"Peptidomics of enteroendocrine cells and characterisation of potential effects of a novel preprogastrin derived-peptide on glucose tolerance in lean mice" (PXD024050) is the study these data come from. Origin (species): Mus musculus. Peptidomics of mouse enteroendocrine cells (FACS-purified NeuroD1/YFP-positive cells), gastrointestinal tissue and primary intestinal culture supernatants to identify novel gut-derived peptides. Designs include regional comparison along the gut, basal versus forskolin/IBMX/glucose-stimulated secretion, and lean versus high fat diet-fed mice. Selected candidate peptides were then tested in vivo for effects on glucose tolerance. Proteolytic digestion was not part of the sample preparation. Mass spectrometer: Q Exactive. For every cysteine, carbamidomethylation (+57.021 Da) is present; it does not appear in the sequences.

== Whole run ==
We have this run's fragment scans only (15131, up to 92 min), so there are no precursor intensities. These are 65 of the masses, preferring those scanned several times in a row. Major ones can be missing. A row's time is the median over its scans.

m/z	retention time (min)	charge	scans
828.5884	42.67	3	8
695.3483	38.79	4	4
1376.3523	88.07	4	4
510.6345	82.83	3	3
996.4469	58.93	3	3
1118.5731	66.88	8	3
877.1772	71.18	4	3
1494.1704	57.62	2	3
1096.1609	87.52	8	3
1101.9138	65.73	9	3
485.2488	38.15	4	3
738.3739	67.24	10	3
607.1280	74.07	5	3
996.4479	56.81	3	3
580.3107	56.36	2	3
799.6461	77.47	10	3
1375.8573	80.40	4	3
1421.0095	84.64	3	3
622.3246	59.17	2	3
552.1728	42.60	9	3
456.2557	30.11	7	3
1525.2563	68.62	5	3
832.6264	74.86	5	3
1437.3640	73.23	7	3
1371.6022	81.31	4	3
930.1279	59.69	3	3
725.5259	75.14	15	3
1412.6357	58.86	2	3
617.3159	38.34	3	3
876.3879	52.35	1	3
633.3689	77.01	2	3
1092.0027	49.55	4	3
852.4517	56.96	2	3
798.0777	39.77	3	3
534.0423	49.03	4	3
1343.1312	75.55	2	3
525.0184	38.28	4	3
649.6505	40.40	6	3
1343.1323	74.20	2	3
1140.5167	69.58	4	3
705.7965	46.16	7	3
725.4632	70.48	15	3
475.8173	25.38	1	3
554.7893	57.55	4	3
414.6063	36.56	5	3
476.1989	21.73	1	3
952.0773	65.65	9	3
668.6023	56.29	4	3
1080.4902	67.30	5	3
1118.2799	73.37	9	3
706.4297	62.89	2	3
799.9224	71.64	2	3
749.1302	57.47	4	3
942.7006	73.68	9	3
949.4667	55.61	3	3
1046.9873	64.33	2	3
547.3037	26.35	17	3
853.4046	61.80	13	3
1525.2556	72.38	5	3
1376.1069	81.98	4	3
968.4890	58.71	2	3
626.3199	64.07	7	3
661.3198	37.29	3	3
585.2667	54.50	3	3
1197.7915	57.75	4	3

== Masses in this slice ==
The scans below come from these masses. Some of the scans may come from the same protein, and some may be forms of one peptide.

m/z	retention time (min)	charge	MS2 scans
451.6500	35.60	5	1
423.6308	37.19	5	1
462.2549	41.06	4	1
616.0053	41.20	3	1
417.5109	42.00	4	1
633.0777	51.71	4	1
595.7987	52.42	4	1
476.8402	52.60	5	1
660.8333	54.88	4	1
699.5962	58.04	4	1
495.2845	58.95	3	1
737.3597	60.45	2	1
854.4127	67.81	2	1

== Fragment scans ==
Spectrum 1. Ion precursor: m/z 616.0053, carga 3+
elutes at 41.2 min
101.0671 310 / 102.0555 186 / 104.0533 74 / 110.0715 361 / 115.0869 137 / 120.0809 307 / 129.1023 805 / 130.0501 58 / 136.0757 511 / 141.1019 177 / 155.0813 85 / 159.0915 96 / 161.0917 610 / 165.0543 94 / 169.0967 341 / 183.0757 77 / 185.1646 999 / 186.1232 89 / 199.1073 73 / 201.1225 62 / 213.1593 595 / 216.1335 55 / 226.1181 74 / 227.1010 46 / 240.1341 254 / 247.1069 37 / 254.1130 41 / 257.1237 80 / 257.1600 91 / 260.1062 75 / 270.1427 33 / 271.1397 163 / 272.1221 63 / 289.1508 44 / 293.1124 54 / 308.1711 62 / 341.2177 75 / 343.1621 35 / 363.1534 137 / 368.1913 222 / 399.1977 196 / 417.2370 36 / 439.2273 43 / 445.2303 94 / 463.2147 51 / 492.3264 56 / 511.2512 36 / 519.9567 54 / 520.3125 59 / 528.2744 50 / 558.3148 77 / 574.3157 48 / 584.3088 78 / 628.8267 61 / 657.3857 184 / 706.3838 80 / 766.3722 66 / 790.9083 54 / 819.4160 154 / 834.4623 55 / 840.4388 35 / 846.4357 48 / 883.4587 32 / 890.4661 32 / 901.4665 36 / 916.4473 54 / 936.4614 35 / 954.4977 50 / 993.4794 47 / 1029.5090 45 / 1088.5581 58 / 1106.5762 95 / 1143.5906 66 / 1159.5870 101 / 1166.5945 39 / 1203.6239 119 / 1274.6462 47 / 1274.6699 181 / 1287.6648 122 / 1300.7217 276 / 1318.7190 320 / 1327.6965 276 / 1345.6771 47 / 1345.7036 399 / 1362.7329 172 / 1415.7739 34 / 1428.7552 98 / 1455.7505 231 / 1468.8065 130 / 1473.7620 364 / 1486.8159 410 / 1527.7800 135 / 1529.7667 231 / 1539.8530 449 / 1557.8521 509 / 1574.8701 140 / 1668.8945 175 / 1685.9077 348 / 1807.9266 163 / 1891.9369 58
Call: IVLGHHLGKDFTPAAQAA
Confidence in the match: fairly high, 90%
Assignments: 185.1646 is a2, 161.0917 is y2, 213.1593 is b2, 1557.8521 is b15, 1539.8530 is b15-H2O, 1486.8159 is b14, 110.0715 is imm H, 1685.9077 is b16, 1318.7190 is b12, 120.0809 is imm F, 1300.7217 is b12-H2O, 240.1341 is int(PAA), 368.1913 is int(PAAQ), 657.3857 is b6, 1668.8945 is b16-NH3, 271.1397 is y3-H2O, 1468.8065 is b14-H2O, 445.2303 is int(LGHH), 272.1221 is y3-NH3, 308.1711 is int(LGH), 834.4623 is b16-H2O^2, 528.2744 is y6, 289.1508 is y3, 439.2273 is int(PAAQA), 511.2512 is y6-NH3, 343.1621 is y4-NH3, 1415.7739 is b13, 270.1427 is int(TPA)

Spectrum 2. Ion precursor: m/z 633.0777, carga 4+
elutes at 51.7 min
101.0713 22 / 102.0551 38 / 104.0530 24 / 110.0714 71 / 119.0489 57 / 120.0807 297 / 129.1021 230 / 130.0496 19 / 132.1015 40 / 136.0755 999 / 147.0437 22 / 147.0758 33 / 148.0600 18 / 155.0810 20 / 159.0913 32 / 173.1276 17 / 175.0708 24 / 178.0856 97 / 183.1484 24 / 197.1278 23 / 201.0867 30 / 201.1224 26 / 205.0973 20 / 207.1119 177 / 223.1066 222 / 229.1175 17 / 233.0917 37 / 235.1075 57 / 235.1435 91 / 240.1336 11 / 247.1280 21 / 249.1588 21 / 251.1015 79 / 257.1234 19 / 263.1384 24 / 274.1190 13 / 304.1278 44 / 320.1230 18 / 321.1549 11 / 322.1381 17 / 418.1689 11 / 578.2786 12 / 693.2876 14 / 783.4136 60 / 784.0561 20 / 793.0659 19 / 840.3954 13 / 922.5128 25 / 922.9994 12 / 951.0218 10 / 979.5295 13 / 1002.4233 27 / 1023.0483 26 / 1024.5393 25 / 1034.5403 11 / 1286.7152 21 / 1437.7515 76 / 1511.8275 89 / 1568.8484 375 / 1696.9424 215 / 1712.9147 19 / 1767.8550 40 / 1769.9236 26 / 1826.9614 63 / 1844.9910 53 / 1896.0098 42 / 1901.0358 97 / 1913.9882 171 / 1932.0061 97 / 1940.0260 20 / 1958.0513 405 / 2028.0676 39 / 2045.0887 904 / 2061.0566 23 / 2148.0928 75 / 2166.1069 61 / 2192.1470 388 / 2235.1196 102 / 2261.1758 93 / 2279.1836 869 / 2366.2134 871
Call: YSSFSGGFKGPQPRSLRVPAYDL
Confidence in the match: high, 99%
Assignments: 136.0755 is imm Y, 2045.0887 is y19, 2366.2134 is y22, 2279.1836 is y21, 1958.0513 is y18, 2192.1470 is y20, 1568.8484 is y14, 120.0807 is imm F, 223.1066 is a2, 1696.9424 is y15, 207.1119 is int(SF-CO), 1901.0358 is y17, 2261.1758 is y21-H2O, 1511.8275 is y13, 251.1015 is b2, 235.1075 is int(SF), 304.1278 is int(SSF-H2O), 132.1015 is y1, 2028.0676 is y19-NH3, 233.0917 is b2-H2O, 147.0758 is int(SS-CO), 201.1224 is int(SL), 1023.0483 is y19^2, 922.5128 is y16^2, 175.0708 is int(SS), 197.1278 is int(VP), 101.0713 is imm Q, 247.1280 is y2, 1286.7152 is y11, 155.0810 is int(GP), 1940.0260 is y18-H2O, 205.0973 is int(GF), 320.1230 is b3-H2O, 173.1276 is int(SL-CO), 322.1381 is int(SSF), 229.1175 is y2-H2O, 979.5295 is y18^2, 578.2786 is y5, 951.0218 is y17^2

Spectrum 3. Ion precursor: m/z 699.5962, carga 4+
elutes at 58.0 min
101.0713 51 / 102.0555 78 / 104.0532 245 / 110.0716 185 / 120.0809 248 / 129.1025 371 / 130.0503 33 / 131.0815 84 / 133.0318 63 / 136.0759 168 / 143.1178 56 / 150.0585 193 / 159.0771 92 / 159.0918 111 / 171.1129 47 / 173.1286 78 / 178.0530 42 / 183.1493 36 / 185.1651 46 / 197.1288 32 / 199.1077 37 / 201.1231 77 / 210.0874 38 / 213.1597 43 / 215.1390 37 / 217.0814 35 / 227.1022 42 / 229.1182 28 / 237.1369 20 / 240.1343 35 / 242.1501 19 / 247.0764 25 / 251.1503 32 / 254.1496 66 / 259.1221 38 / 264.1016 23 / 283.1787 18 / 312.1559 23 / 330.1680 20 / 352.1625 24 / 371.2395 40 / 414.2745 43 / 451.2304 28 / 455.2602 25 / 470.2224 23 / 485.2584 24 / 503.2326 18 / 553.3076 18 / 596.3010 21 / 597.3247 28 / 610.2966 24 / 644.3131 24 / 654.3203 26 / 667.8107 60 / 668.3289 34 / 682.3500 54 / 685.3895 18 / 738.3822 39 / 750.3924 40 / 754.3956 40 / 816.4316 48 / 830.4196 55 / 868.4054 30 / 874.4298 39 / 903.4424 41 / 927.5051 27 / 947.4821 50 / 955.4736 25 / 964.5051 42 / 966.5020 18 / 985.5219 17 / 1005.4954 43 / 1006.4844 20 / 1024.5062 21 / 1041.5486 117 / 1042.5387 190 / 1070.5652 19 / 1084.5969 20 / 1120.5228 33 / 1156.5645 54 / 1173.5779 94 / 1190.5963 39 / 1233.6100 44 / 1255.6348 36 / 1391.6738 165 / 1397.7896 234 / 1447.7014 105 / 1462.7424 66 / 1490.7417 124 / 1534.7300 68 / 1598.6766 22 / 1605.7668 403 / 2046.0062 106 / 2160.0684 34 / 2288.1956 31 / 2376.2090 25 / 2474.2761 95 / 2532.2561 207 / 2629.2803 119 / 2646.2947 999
Call: ASLSELHCDKLHVDPENFRLLGNM
Confidence in the match: fairly high, 90%
Assignments: 2646.2947 is b23, 1605.7668 is b14, 120.0809 is imm F, 104.0532 is imm M, 2532.2561 is b22, 150.0585 is y1, 110.0716 is imm H, 1391.6738 is b12, 1490.7417 is b13, 2629.2803 is b23-NH3, 1173.5779 is y10-NH3, 159.0771 is b2, 131.0815 is a2, 173.1286 is int(SL-CO), 102.0555 is imm E, 201.1231 is int(SL), 1462.7424 is a13, 254.1496 is b3-H2O, 143.1178 is int(LG-CO), 947.4821 is y8-NH3, 171.1129 is int(LG), 227.1022 is int(PE), 964.5051 is y8, 1190.5963 is y10, 738.3822 is b7, 199.1077 is int(PE-CO), 217.0814 is int(SE), 251.1503 is int(LH), 247.0764 is y2-NH3, 352.1625 is int(HVD), 644.3131 is y11-H2O^2, 470.2224 is b5-H2O, 312.1559 is int(VDP), 264.1016 is y2, 237.1369 is int(HV), 330.1680 is int(LSE)

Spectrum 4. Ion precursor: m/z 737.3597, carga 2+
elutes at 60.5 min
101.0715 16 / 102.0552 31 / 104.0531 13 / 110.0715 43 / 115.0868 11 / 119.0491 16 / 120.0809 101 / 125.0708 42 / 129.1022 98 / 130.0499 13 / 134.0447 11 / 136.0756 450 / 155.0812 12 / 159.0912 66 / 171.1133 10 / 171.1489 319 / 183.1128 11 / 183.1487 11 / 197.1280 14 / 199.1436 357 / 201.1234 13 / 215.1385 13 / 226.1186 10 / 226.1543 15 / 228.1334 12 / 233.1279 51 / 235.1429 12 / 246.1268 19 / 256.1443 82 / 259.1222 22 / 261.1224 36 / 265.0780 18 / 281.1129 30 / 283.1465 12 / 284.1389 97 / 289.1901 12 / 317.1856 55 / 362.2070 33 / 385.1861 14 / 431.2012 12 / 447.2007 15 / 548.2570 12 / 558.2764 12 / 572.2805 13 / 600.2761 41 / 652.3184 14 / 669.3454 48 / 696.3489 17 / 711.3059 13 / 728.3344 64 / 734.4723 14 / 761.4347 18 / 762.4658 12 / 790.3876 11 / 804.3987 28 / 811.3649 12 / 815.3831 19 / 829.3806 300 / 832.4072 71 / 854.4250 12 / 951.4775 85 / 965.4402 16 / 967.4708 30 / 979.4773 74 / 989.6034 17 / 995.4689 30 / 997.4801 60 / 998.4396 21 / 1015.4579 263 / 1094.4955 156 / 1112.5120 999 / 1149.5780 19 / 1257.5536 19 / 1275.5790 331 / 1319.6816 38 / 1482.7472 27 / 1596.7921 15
Call: VVYPWTQRYFD
Confidence in the match: high, 98%
Assignments: 1112.5120 is y8, 136.0756 is imm Y, 199.1436 is b2, 1275.5790 is y9, 171.1489 is a2, 829.3806 is y6, 1015.4579 is y7, 1094.4955 is y8-H2O, 120.0809 is imm F, 284.1389 is int(PW), 256.1443 is int(PW-CO), 832.4072 is int(PWTQRY), 159.0912 is imm W, 728.3344 is y5, 233.1279 is int(YP-CO), 669.3454 is int(PWTQR), 600.2761 is y4, 261.1224 is int(YP), 362.2070 is b3, 281.1129 is y2, 998.4396 is y7-NH3, 101.0715 is imm Q, 447.2007 is int(YPW), 385.1861 is int(PWT), 711.3059 is y5-NH3, 811.3649 is y6-H2O, 134.0447 is y1

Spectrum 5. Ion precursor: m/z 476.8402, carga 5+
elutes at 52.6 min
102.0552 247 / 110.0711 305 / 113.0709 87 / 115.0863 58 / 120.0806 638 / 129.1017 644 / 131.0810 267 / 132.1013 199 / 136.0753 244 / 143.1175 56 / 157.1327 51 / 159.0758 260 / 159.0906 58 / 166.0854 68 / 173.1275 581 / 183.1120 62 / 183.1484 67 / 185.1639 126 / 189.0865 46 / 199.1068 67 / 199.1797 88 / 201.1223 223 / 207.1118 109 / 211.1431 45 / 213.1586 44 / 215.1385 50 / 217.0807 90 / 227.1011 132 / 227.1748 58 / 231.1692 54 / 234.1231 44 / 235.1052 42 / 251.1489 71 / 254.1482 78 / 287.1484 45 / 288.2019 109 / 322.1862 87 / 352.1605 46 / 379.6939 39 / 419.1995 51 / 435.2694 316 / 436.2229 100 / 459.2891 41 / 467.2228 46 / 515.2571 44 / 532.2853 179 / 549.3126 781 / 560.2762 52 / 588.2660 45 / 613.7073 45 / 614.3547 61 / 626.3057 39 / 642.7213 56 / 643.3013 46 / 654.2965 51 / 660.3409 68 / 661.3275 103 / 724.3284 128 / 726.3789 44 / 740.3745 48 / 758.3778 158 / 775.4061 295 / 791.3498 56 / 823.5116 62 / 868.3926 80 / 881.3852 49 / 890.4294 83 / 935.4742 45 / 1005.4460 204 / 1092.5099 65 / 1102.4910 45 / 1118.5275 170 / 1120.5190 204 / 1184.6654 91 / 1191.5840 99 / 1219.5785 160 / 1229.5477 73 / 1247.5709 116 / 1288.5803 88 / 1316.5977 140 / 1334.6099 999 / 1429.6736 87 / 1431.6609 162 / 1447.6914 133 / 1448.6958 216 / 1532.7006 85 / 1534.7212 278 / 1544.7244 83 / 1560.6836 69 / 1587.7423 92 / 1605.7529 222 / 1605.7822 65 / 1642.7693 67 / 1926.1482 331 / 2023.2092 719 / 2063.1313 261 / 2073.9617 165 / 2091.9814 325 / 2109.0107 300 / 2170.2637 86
Against scan 3, the neutral mass is about 415.19 Da lighter. Shared peaks include that scan's b2. Shifted by that mass: that scan's y8 to 549.3126 (y4 here), y10 to 775.4061 (y6 here).
Call: ASLSELHCDKLHVDPENFRL
Confidence in the match: fairly high, 90%
Assignments: 549.3126 is y4, 120.0806 is imm F, 2091.9814 is y17-NH3, 435.2694 is y3, 110.0711 is imm H, 2109.0107 is y17, 775.4061 is y6, 131.0810 is a2, 159.0758 is b2, 102.0552 is imm E, 132.1013 is y1, 532.2853 is y4-NH3, 758.3778 is y6-NH3, 288.2019 is y2, 661.3275 is y5-NH3, 1587.7423 is b14-H2O, 890.4294 is y7, 254.1482 is b3-H2O, 660.3409 is y5-H2O, 352.1605 is int(HVD), 467.2228 is int(SELH), 379.6939 is y6-NH3^2

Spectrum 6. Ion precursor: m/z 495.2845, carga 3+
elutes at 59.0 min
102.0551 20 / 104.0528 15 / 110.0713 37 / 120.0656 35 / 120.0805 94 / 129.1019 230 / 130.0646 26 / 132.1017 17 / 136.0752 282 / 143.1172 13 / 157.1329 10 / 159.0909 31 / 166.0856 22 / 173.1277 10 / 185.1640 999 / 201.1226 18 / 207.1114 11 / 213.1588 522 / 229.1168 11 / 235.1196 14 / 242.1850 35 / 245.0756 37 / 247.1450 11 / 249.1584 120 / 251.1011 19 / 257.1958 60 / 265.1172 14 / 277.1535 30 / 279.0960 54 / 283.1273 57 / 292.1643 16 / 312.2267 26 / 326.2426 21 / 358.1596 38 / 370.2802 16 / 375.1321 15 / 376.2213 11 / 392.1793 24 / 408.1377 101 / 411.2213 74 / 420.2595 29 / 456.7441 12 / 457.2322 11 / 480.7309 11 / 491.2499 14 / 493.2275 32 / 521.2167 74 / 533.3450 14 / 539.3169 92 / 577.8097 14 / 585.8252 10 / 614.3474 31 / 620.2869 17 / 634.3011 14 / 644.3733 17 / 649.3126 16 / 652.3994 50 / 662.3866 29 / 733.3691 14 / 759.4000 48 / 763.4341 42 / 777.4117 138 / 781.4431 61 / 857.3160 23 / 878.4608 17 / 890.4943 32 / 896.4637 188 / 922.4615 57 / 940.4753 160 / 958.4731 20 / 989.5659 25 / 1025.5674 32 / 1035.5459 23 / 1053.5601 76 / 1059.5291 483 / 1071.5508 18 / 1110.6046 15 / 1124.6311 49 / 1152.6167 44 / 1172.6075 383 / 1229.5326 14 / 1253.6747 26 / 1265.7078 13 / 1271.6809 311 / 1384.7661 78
Call: VLVLYDEIKKYT
Confidence in the match: high, 99%
Assignments: 185.1640 is a2, 213.1588 is b2, 1059.5291 is y8, 1172.6075 is y9, 1271.6809 is y10, 136.0752 is imm Y, 896.4637 is y7, 249.1584 is int(LY-CO), 408.1377 is int(YDE), 539.3169 is y4, 1384.7661 is y11, 411.2213 is y3, 781.4431 is y6, 257.1958 is int(KK), 283.1273 is y2, 279.0960 is int(YD), 652.3994 is y5, 763.4341 is y6-H2O, 358.1596 is int(DEI), 245.0756 is int(DE), 120.0656 is y1, 242.1850 is int(IK), 277.1535 is int(LY), 420.2595 is int(KKY), 1253.6747 is y10-H2O, 312.2267 is b3, 392.1793 is int(LYD), 326.2426 is int(LVL), 102.0551 is y1-H2O, 251.1011 is int(YD-CO), 878.4608 is y7-H2O, 370.2802 is int(IKK), 292.1643 is int(KY), 265.1172 is y2-H2O, 577.8097 is y9-H2O^2, 491.2499 is int(VLYD), 533.3450 is int(IKKY), 376.2213 is int(VLY)

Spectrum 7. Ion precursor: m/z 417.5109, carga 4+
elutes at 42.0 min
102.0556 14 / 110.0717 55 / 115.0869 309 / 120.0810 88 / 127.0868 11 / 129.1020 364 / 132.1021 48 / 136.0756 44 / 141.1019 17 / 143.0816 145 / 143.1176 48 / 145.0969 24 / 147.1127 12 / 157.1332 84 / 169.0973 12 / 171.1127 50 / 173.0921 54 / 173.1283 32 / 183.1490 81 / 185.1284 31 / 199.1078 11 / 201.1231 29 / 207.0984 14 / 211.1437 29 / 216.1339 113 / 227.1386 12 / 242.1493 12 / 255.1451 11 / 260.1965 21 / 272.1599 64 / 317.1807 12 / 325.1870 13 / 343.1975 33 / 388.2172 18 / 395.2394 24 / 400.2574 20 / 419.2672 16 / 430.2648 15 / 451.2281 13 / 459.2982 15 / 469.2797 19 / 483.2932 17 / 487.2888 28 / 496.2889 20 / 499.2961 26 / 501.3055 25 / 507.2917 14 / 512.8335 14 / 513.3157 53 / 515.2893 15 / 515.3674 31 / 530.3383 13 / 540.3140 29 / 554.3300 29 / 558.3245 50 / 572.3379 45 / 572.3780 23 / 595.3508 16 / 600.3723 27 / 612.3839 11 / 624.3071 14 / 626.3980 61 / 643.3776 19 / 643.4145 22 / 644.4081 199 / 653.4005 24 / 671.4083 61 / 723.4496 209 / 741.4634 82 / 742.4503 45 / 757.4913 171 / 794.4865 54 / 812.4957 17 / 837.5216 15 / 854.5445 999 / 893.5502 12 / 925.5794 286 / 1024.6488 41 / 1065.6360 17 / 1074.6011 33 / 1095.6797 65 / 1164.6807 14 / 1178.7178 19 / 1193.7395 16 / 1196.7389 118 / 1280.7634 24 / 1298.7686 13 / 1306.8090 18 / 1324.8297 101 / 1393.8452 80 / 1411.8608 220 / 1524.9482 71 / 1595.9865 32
Call: AAISKTAVAPIERVKL
Confidence in the match: high, 99%
Assignments: 854.5445 is y7, 115.0869 is a2, 925.5794 is y8, 1411.8608 is y13, 723.4496 is int(PIERVK), 644.4081 is y5, 757.4913 is y6, 143.0816 is b2, 1196.7389 is y11, 216.1339 is int(SK), 1324.8297 is y12, 157.1332 is int(AI-CO), 183.1490 is int(PI-CO), 1393.8452 is y13-H2O, 1524.9482 is y14, 1095.6797 is y10, 272.1599 is int(AIS), 626.3980 is y5-H2O, 173.0921 is int(TA), 513.3157 is int(ERVK), 171.1127 is int(AV), 143.1176 is int(AV-CO), 132.1021 is y1, 572.3379 is b6, 742.4503 is b8, 1024.6488 is y9, 343.1975 is b4, 173.1283 is int(IS-CO), 1595.9865 is y15, 515.3674 is y4, 185.1284 is int(AI), 554.3300 is b6-H2O, 211.1437 is int(PI), 201.1231 is int(IS), 145.0969 is int(TA-CO), 260.1965 is y2, 496.2889 is int(PIER), 400.2574 is int(AISK), 643.3776 is b7, 1178.7178 is y11-H2O, 388.2172 is int(SKTA), 1306.8090 is y12-H2O, 141.1019 is int(AP-CO), 419.2672 is y7-NH3^2, 430.2648 is int(ISKT), 837.5216 is y7-NH3, 102.0556 is imm E, 512.8335 is y9^2, 325.1870 is b4-H2O, 242.1493 is int(AVA), 169.0973 is int(AP), 317.1807 is int(SKT)

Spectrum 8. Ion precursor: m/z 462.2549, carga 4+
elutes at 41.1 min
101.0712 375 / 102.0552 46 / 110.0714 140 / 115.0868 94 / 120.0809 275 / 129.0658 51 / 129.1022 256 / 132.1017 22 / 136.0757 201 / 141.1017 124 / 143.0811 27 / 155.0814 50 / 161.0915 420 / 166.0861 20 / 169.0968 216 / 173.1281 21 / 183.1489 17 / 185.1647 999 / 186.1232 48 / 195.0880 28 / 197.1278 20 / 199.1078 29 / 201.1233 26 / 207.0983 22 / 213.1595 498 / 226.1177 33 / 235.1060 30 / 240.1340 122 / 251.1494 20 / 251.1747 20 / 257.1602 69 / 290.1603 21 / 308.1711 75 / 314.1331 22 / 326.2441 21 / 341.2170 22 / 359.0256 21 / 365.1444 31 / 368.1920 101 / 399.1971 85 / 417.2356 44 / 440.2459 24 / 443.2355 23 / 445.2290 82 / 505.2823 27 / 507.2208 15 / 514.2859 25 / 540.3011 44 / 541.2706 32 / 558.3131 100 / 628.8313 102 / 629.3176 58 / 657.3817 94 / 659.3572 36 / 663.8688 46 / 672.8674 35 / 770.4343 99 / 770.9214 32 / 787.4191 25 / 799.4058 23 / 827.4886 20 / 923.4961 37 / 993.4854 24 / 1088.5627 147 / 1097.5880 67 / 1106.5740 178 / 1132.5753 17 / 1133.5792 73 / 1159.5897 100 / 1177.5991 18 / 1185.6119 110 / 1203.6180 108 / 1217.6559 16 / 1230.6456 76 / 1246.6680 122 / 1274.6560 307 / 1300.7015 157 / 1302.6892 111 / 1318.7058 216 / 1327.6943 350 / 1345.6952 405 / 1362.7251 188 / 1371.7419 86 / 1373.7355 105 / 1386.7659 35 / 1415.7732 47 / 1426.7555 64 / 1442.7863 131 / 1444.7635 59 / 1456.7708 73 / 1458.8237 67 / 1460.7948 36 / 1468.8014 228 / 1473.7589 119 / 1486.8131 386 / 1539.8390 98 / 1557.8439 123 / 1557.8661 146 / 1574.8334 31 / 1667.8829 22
Same neutral mass as scan 1, at another charge and at about the same time. The peaks in common include that scan's b2, b6, b12, b13, b14, b15 and y2.
Call: IVLGHHLGKDFTPAAQAA
Confidence in the match: high, 99%
Assignments: 185.1647 is a2, 213.1595 is b2, 161.0915 is y2, 1486.8131 is b14, 101.0712 is imm Q, 120.0809 is imm F, 1468.8014 is b14-H2O, 1318.7058 is b12, 1300.7015 is b12-H2O, 110.0714 is imm H, 1557.8439 is b15, 240.1340 is int(PAA), 368.1920 is int(PAAQ), 770.4343 is b15-H2O^2, 1539.8390 is b15-H2O, 657.3817 is b6, 445.2290 is int(LGHH), 308.1711 is int(LGH), 1458.8237 is a14, 629.3176 is y7, 1415.7732 is b13, 923.4961 is precursor^2, 770.9214 is b15-NH3^2, 143.0811 is y2-H2O, 440.2459 is b12^3, 1667.8829 is b16-H2O, 326.2441 is b3, 827.4886 is b8

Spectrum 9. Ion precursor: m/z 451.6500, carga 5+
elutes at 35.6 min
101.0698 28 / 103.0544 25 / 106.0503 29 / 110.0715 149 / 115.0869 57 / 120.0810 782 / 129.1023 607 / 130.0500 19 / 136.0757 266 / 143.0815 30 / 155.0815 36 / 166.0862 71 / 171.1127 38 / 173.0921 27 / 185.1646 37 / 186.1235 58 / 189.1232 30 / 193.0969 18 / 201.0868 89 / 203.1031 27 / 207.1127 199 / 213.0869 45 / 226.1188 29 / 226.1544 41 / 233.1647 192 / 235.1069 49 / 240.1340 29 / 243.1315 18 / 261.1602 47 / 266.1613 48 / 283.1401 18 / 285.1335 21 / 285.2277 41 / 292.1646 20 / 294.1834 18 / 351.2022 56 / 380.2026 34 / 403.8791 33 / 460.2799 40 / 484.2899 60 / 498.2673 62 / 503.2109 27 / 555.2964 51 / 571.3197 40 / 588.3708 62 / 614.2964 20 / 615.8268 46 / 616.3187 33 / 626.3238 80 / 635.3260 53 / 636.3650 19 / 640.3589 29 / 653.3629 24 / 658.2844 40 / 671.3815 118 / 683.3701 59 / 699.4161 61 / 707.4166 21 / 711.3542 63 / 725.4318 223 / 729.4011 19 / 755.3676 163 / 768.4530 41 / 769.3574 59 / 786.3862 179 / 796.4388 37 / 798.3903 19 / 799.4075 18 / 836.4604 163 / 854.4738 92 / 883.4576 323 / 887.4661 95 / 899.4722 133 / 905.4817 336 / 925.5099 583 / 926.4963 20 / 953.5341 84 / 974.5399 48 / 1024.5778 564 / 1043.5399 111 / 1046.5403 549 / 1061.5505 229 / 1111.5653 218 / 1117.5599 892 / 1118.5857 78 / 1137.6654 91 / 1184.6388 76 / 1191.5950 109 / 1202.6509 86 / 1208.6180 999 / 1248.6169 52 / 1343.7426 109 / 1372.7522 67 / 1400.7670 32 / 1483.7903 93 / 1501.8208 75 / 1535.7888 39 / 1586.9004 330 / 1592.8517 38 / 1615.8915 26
Call: AYKEGRLSPDIVAEHKKLEA
Confidence in the match: fairly high, 90%
Assignments: 1117.5599 is b10, 925.5099 is y8, 1024.5778 is y9, 905.4817 is b8, 136.0757 is imm Y, 725.4318 is y6, 207.1127 is a2, 836.4604 is y7-H2O, 110.0715 is imm H, 887.4661 is b8-H2O, 854.4738 is y7, 1137.6654 is y10, 201.0868 is y2-H2O, 1372.7522 is a13, 588.3708 is y5, 235.1069 is b2, 615.8268 is b11^2, 460.2799 is y4, 1400.7670 is b13, 707.4166 is y6-H2O

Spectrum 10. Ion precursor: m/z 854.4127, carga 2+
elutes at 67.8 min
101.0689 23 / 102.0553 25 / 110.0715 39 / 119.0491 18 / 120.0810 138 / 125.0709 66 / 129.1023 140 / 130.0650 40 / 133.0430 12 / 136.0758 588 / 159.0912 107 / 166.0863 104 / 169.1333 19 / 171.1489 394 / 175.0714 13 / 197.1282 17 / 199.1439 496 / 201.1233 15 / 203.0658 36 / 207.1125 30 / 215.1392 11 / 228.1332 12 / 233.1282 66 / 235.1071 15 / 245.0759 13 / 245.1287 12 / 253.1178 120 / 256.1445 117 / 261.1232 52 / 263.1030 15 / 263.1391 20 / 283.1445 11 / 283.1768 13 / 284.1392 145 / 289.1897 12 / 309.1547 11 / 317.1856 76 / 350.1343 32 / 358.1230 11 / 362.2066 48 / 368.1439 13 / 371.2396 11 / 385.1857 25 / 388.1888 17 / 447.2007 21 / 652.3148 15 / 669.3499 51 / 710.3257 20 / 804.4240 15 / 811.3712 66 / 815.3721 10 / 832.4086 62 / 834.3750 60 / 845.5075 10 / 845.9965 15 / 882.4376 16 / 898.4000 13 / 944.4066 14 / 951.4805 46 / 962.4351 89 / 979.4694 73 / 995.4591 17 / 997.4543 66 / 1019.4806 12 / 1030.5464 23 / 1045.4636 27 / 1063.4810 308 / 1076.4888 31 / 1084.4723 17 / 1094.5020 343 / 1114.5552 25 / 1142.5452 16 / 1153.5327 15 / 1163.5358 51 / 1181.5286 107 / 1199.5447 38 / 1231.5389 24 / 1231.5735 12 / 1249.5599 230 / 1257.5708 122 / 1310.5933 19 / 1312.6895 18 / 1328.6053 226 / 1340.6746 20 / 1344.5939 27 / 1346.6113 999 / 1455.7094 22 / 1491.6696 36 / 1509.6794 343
Compared with scan 4, the neutral mass is about 234.11 Da heavier. The peaks in common include scan 4's b2 and b3. Shifted by that mass: that scan's y1 to 368.1439 (y3 here), y4 to 834.3750 (y6 here), y5 to 962.4351 (y7 here), y6 to 1063.4810 (y8 here), y7 to 1249.5599 (y9 here).
Call: VVYPWTQRYFDSF
Confidence in the match: high, 99%
Assignments: 1346.6113 is y10, 136.0758 is imm Y, 199.1439 is b2, 171.1489 is a2, 1509.6794 is y11, 1063.4810 is y8, 1249.5599 is y9, 1328.6053 is y10-H2O, 284.1392 is int(PW), 120.0810 is imm F, 253.1178 is y2, 256.1445 is int(PW-CO), 159.0912 is imm W, 166.0863 is y1, 962.4351 is y7, 233.1282 is int(YP-CO), 832.4086 is int(PWTQRY), 834.3750 is y6, 261.1232 is int(YP), 669.3499 is int(PWTQR), 362.2066 is b3, 1491.6696 is y11-H2O, 203.0658 is int(DS), 350.1343 is y3-H2O, 1045.4636 is y8-H2O, 385.1857 is int(PWT), 1030.5464 is b8, 1455.7094 is b11, 447.2007 is int(YPW), 1340.6746 is b10, 263.1391 is int(VY), 1312.6895 is a10, 235.1071 is y2-H2O, 263.1030 is int(FD), 368.1439 is y3, 175.0714 is int(DS-CO)

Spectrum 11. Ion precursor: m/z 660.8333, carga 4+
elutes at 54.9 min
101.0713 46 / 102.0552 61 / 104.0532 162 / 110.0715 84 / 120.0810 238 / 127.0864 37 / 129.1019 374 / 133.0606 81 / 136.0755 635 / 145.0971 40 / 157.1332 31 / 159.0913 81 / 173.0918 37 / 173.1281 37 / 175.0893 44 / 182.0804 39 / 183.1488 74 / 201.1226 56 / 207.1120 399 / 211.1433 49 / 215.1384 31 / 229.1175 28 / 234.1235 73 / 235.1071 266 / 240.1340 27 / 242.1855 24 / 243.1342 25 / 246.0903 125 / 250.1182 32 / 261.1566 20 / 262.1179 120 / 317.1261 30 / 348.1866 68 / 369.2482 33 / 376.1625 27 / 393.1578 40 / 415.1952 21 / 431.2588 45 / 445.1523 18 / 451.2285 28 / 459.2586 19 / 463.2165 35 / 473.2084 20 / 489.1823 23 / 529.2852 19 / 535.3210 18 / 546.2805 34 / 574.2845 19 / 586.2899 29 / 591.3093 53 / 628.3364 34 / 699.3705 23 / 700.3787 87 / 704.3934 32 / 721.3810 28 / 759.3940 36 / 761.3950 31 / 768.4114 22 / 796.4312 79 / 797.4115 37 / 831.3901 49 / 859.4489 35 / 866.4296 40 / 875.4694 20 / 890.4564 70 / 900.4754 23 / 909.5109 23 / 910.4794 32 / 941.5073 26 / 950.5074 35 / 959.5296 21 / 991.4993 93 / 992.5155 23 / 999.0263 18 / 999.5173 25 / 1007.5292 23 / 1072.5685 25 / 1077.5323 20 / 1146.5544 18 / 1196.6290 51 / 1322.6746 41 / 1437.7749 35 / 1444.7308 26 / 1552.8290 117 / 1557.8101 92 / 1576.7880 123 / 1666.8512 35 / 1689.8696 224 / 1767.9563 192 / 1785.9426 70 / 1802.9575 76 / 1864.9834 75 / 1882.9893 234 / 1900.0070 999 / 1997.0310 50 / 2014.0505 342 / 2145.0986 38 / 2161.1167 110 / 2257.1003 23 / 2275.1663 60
Call: YAMNFNPIISRNDITGELKDSKN
Confidence in the match: high, 99%
Assignments: 1900.0070 is y17, 136.0755 is imm Y, 207.1120 is a2, 2014.0505 is y18, 235.1071 is b2, 120.0810 is imm F, 1882.9893 is y17-NH3, 1689.8696 is y15, 104.0532 is imm M, 246.0903 is int(MN), 1576.7880 is y14, 262.1179 is int(NF), 2161.1167 is y19, 991.4993 is y9, 133.0606 is y1, 1802.9575 is y16, 183.1488 is int(PI-CO), 234.1235 is int(NF-CO), 1785.9426 is y16-NH3, 890.4564 is y8, 348.1866 is y3, 102.0552 is imm E, 2275.1663 is y20, 201.1226 is int(IS), 591.3093 is y5, 1997.0310 is y18-NH3, 211.1433 is int(PI), 393.1578 is int(MNF), 173.1281 is int(IS-CO), 463.2165 is y4, 950.5074 is y17^2, 704.3934 is y6, 215.1384 is int(IT), 317.1261 is int(AMN), 229.1175 is int(DI), 376.1625 is int(NFN), 941.5073 is y17-H2O^2, 243.1342 is int(EL), 242.1855 is int(LK), 1007.5292 is y18^2, 261.1566 is y2, 473.2084 is int(SRND), 459.2586 is int(KDSK), 574.2845 is y5-NH3

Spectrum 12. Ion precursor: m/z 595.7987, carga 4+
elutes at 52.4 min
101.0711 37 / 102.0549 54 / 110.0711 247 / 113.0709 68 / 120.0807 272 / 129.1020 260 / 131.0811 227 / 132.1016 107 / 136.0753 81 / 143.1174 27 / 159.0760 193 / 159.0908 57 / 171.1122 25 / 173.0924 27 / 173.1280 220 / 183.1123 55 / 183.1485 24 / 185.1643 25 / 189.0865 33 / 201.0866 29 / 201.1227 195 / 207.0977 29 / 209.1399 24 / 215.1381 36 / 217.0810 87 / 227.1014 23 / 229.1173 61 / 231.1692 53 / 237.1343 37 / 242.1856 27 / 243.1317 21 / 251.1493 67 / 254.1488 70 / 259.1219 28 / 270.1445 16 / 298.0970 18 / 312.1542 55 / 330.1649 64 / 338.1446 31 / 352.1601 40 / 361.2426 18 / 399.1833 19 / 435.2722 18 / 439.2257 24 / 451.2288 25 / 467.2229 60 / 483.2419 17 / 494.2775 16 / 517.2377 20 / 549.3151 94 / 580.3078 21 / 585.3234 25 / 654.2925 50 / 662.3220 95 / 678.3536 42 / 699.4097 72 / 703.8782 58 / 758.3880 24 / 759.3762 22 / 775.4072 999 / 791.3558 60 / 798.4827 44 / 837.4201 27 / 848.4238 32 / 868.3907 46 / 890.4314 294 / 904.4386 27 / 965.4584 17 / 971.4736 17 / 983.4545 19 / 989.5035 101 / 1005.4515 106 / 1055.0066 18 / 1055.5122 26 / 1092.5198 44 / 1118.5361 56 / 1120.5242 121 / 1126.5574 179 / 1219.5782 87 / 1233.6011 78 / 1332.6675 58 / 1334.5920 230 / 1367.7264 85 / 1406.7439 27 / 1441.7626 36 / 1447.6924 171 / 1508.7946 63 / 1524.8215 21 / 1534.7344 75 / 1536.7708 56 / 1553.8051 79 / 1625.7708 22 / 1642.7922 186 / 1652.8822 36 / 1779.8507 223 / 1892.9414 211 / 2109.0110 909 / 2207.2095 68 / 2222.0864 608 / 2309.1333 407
Same neutral mass as scan 5, in a different charge state and at about the same time. Recurring here: scan 5's b2, y1, y3, y4, y6, y7 and y17.
Call: ASLSELHCDKLHVDPENFRL
Confidence in the match: high, 99%
Assignments: 775.4072 is y6, 2109.0110 is y17, 2222.0864 is y18, 2309.1333 is y19, 890.4314 is y7, 120.0807 is imm F, 110.0711 is imm H, 131.0811 is a2, 1779.8507 is y14, 173.1280 is int(SL-CO), 1892.9414 is y15, 201.1227 is int(SL), 159.0760 is b2, 1642.7922 is y13, 1126.5574 is y9, 132.1016 is y1, 989.5035 is y8, 549.3151 is y4, 217.0810 is int(SE), 1367.7264 is y11, 254.1488 is b3-H2O, 251.1493 is int(LH), 330.1649 is int(LSE), 467.2229 is int(SELH), 312.1542 is int(VDP), 183.1123 is int(SL-H2O), 102.0549 is imm E, 678.3536 is y5, 352.1601 is int(HVD), 237.1343 is int(HV), 215.1381 is int(EL-CO), 189.0865 is int(SE-CO), 242.1856 is int(KL), 1055.5122 is y17^2 M+1, 758.3880 is y6-NH3, 209.1399 is int(HV-CO), 227.1014 is int(PE), 1625.7708 is y13-NH3, 243.1317 is int(EL), 1055.0066 is y17^2, 435.2722 is y3, 298.0970 is int(HC)

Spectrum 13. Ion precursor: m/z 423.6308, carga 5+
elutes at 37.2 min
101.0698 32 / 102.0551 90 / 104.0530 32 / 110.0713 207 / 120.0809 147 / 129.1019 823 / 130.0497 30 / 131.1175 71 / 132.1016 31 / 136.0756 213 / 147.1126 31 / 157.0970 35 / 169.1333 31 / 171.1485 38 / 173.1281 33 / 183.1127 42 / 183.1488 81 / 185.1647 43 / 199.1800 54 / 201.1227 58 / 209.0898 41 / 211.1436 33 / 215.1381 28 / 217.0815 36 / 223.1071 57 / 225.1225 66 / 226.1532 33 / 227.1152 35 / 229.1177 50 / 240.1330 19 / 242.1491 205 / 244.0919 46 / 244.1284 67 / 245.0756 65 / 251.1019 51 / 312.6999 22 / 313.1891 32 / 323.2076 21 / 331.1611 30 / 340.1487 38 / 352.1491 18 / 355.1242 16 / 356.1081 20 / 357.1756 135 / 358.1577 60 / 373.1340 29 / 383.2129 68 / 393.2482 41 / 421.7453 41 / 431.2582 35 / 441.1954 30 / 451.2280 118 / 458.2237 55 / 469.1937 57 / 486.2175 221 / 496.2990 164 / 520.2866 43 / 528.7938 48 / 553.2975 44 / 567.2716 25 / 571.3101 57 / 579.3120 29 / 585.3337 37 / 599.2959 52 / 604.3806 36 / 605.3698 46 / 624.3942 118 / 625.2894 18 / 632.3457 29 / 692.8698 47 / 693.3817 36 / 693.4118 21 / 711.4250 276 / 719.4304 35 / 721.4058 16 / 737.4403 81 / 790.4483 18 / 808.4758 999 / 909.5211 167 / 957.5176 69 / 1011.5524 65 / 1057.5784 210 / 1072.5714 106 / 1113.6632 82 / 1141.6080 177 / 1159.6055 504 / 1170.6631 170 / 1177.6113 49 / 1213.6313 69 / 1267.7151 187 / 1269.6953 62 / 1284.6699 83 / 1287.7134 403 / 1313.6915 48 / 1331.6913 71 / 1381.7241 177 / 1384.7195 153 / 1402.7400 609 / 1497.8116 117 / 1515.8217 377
Call: LQDEIIDKSYTPSKIRHA
Confidence in the match: high, 99%
Assignments: 808.4758 is y7, 1402.7400 is y12, 1159.6055 is y10, 1287.7134 is y11, 1515.8217 is y13, 711.4250 is y6, 486.2175 is b4, 136.0756 is imm Y, 110.0713 is imm H, 242.1491 is b2, 1141.6080 is y10-H2O, 909.5211 is y8, 496.2990 is y4, 1384.7195 is y12-H2O, 357.1756 is b3, 624.3942 is y5, 1497.8116 is y13-H2O, 102.0551 is imm E, 383.2129 is y3, 244.1284 is int(DK), 225.1225 is b2-NH3, 245.0756 is int(DE), 1269.6953 is y11-H2O, 358.1577 is int(DEI), 201.1227 is int(ID-CO), 469.1937 is b4-NH3, 223.1071 is int(SY-CO), 571.3101 is y10-H2O^2, 458.2237 is a4, 599.2959 is b5, 251.1019 is int(SY), 229.1177 is int(ID), 692.8698 is y12-H2O^2, 244.0919 is int(QD), 340.1487 is b3-NH3, 217.0815 is int(DE-CO), 227.1152 is y2, 719.4304 is int(PSKIRH), 101.0698 is imm Q, 331.1611 is int(DKS), 373.1340 is int(QDE), 312.6999 is y5^2, 693.4118 is y6-H2O, 352.1491 is int(SYT), 355.1242 is int(QDE-H2O)

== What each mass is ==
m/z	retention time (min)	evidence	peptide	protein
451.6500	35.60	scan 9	AYKEGRLSPDIVAEHKKLEA	Nqo1
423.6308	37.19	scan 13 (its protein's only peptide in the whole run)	LQDEIIDKSYTPSKIRHA	Snx3 (rests on one peptide)
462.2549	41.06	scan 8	IVLGHHLGKDFTPAAQAA	Hbb-bs (or a close relative)
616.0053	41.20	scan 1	IVLGHHLGKDFTPAAQAA	Hbb-bs (or a close relative)
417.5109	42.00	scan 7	AAISKTAVAPIERVKL	Slc25a5
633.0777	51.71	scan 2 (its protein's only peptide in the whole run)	YSSFSGGFKGPQPRSLRVPAYDL	Vwa5a (rests on one peptide)
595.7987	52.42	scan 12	ASLSELHCDKLHVDPENFRL	Hbb-bs (or a close relative)
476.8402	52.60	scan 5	ASLSELHCDKLHVDPENFRL	Hbb-bs (or a close relative)
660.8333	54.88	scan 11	YAMNFNPIISRNDITGELKDSKN	Nqo1
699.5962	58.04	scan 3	ASLSELHCDKLHVDPENFRLLGNM	Hbb-bs
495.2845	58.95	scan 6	VLVLYDEIKKYT	Slc25a5
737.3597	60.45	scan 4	VVYPWTQRYFD	Hbb-bs (or a close relative)
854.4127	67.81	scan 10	VVYPWTQRYFDSF	Hbb-bs (or a close relative)

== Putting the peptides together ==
- Scans 1, 3, 4, 5, 8, 10 and 12: 5 peptides of Beta-globin (Hbb-bs, A8DUK4). These scans cover residues 34-46, 87-110 and 113-130 of its 147 residues. 4 of the peptides could also come from a close relative.
- Scans 6 and 7: 2 peptides of ADP/ATP translocase 2 (Slc25a5, P51881). These scans cover residues 19-34 and 287-298 of its 298 residues.
- Scans 9 and 11: 2 peptides of NAD(P)H dehydrogenase [quinone] 1 (Nqo1, Q64669). These scans cover residues 43-65 and 75-94 of its 274 residues.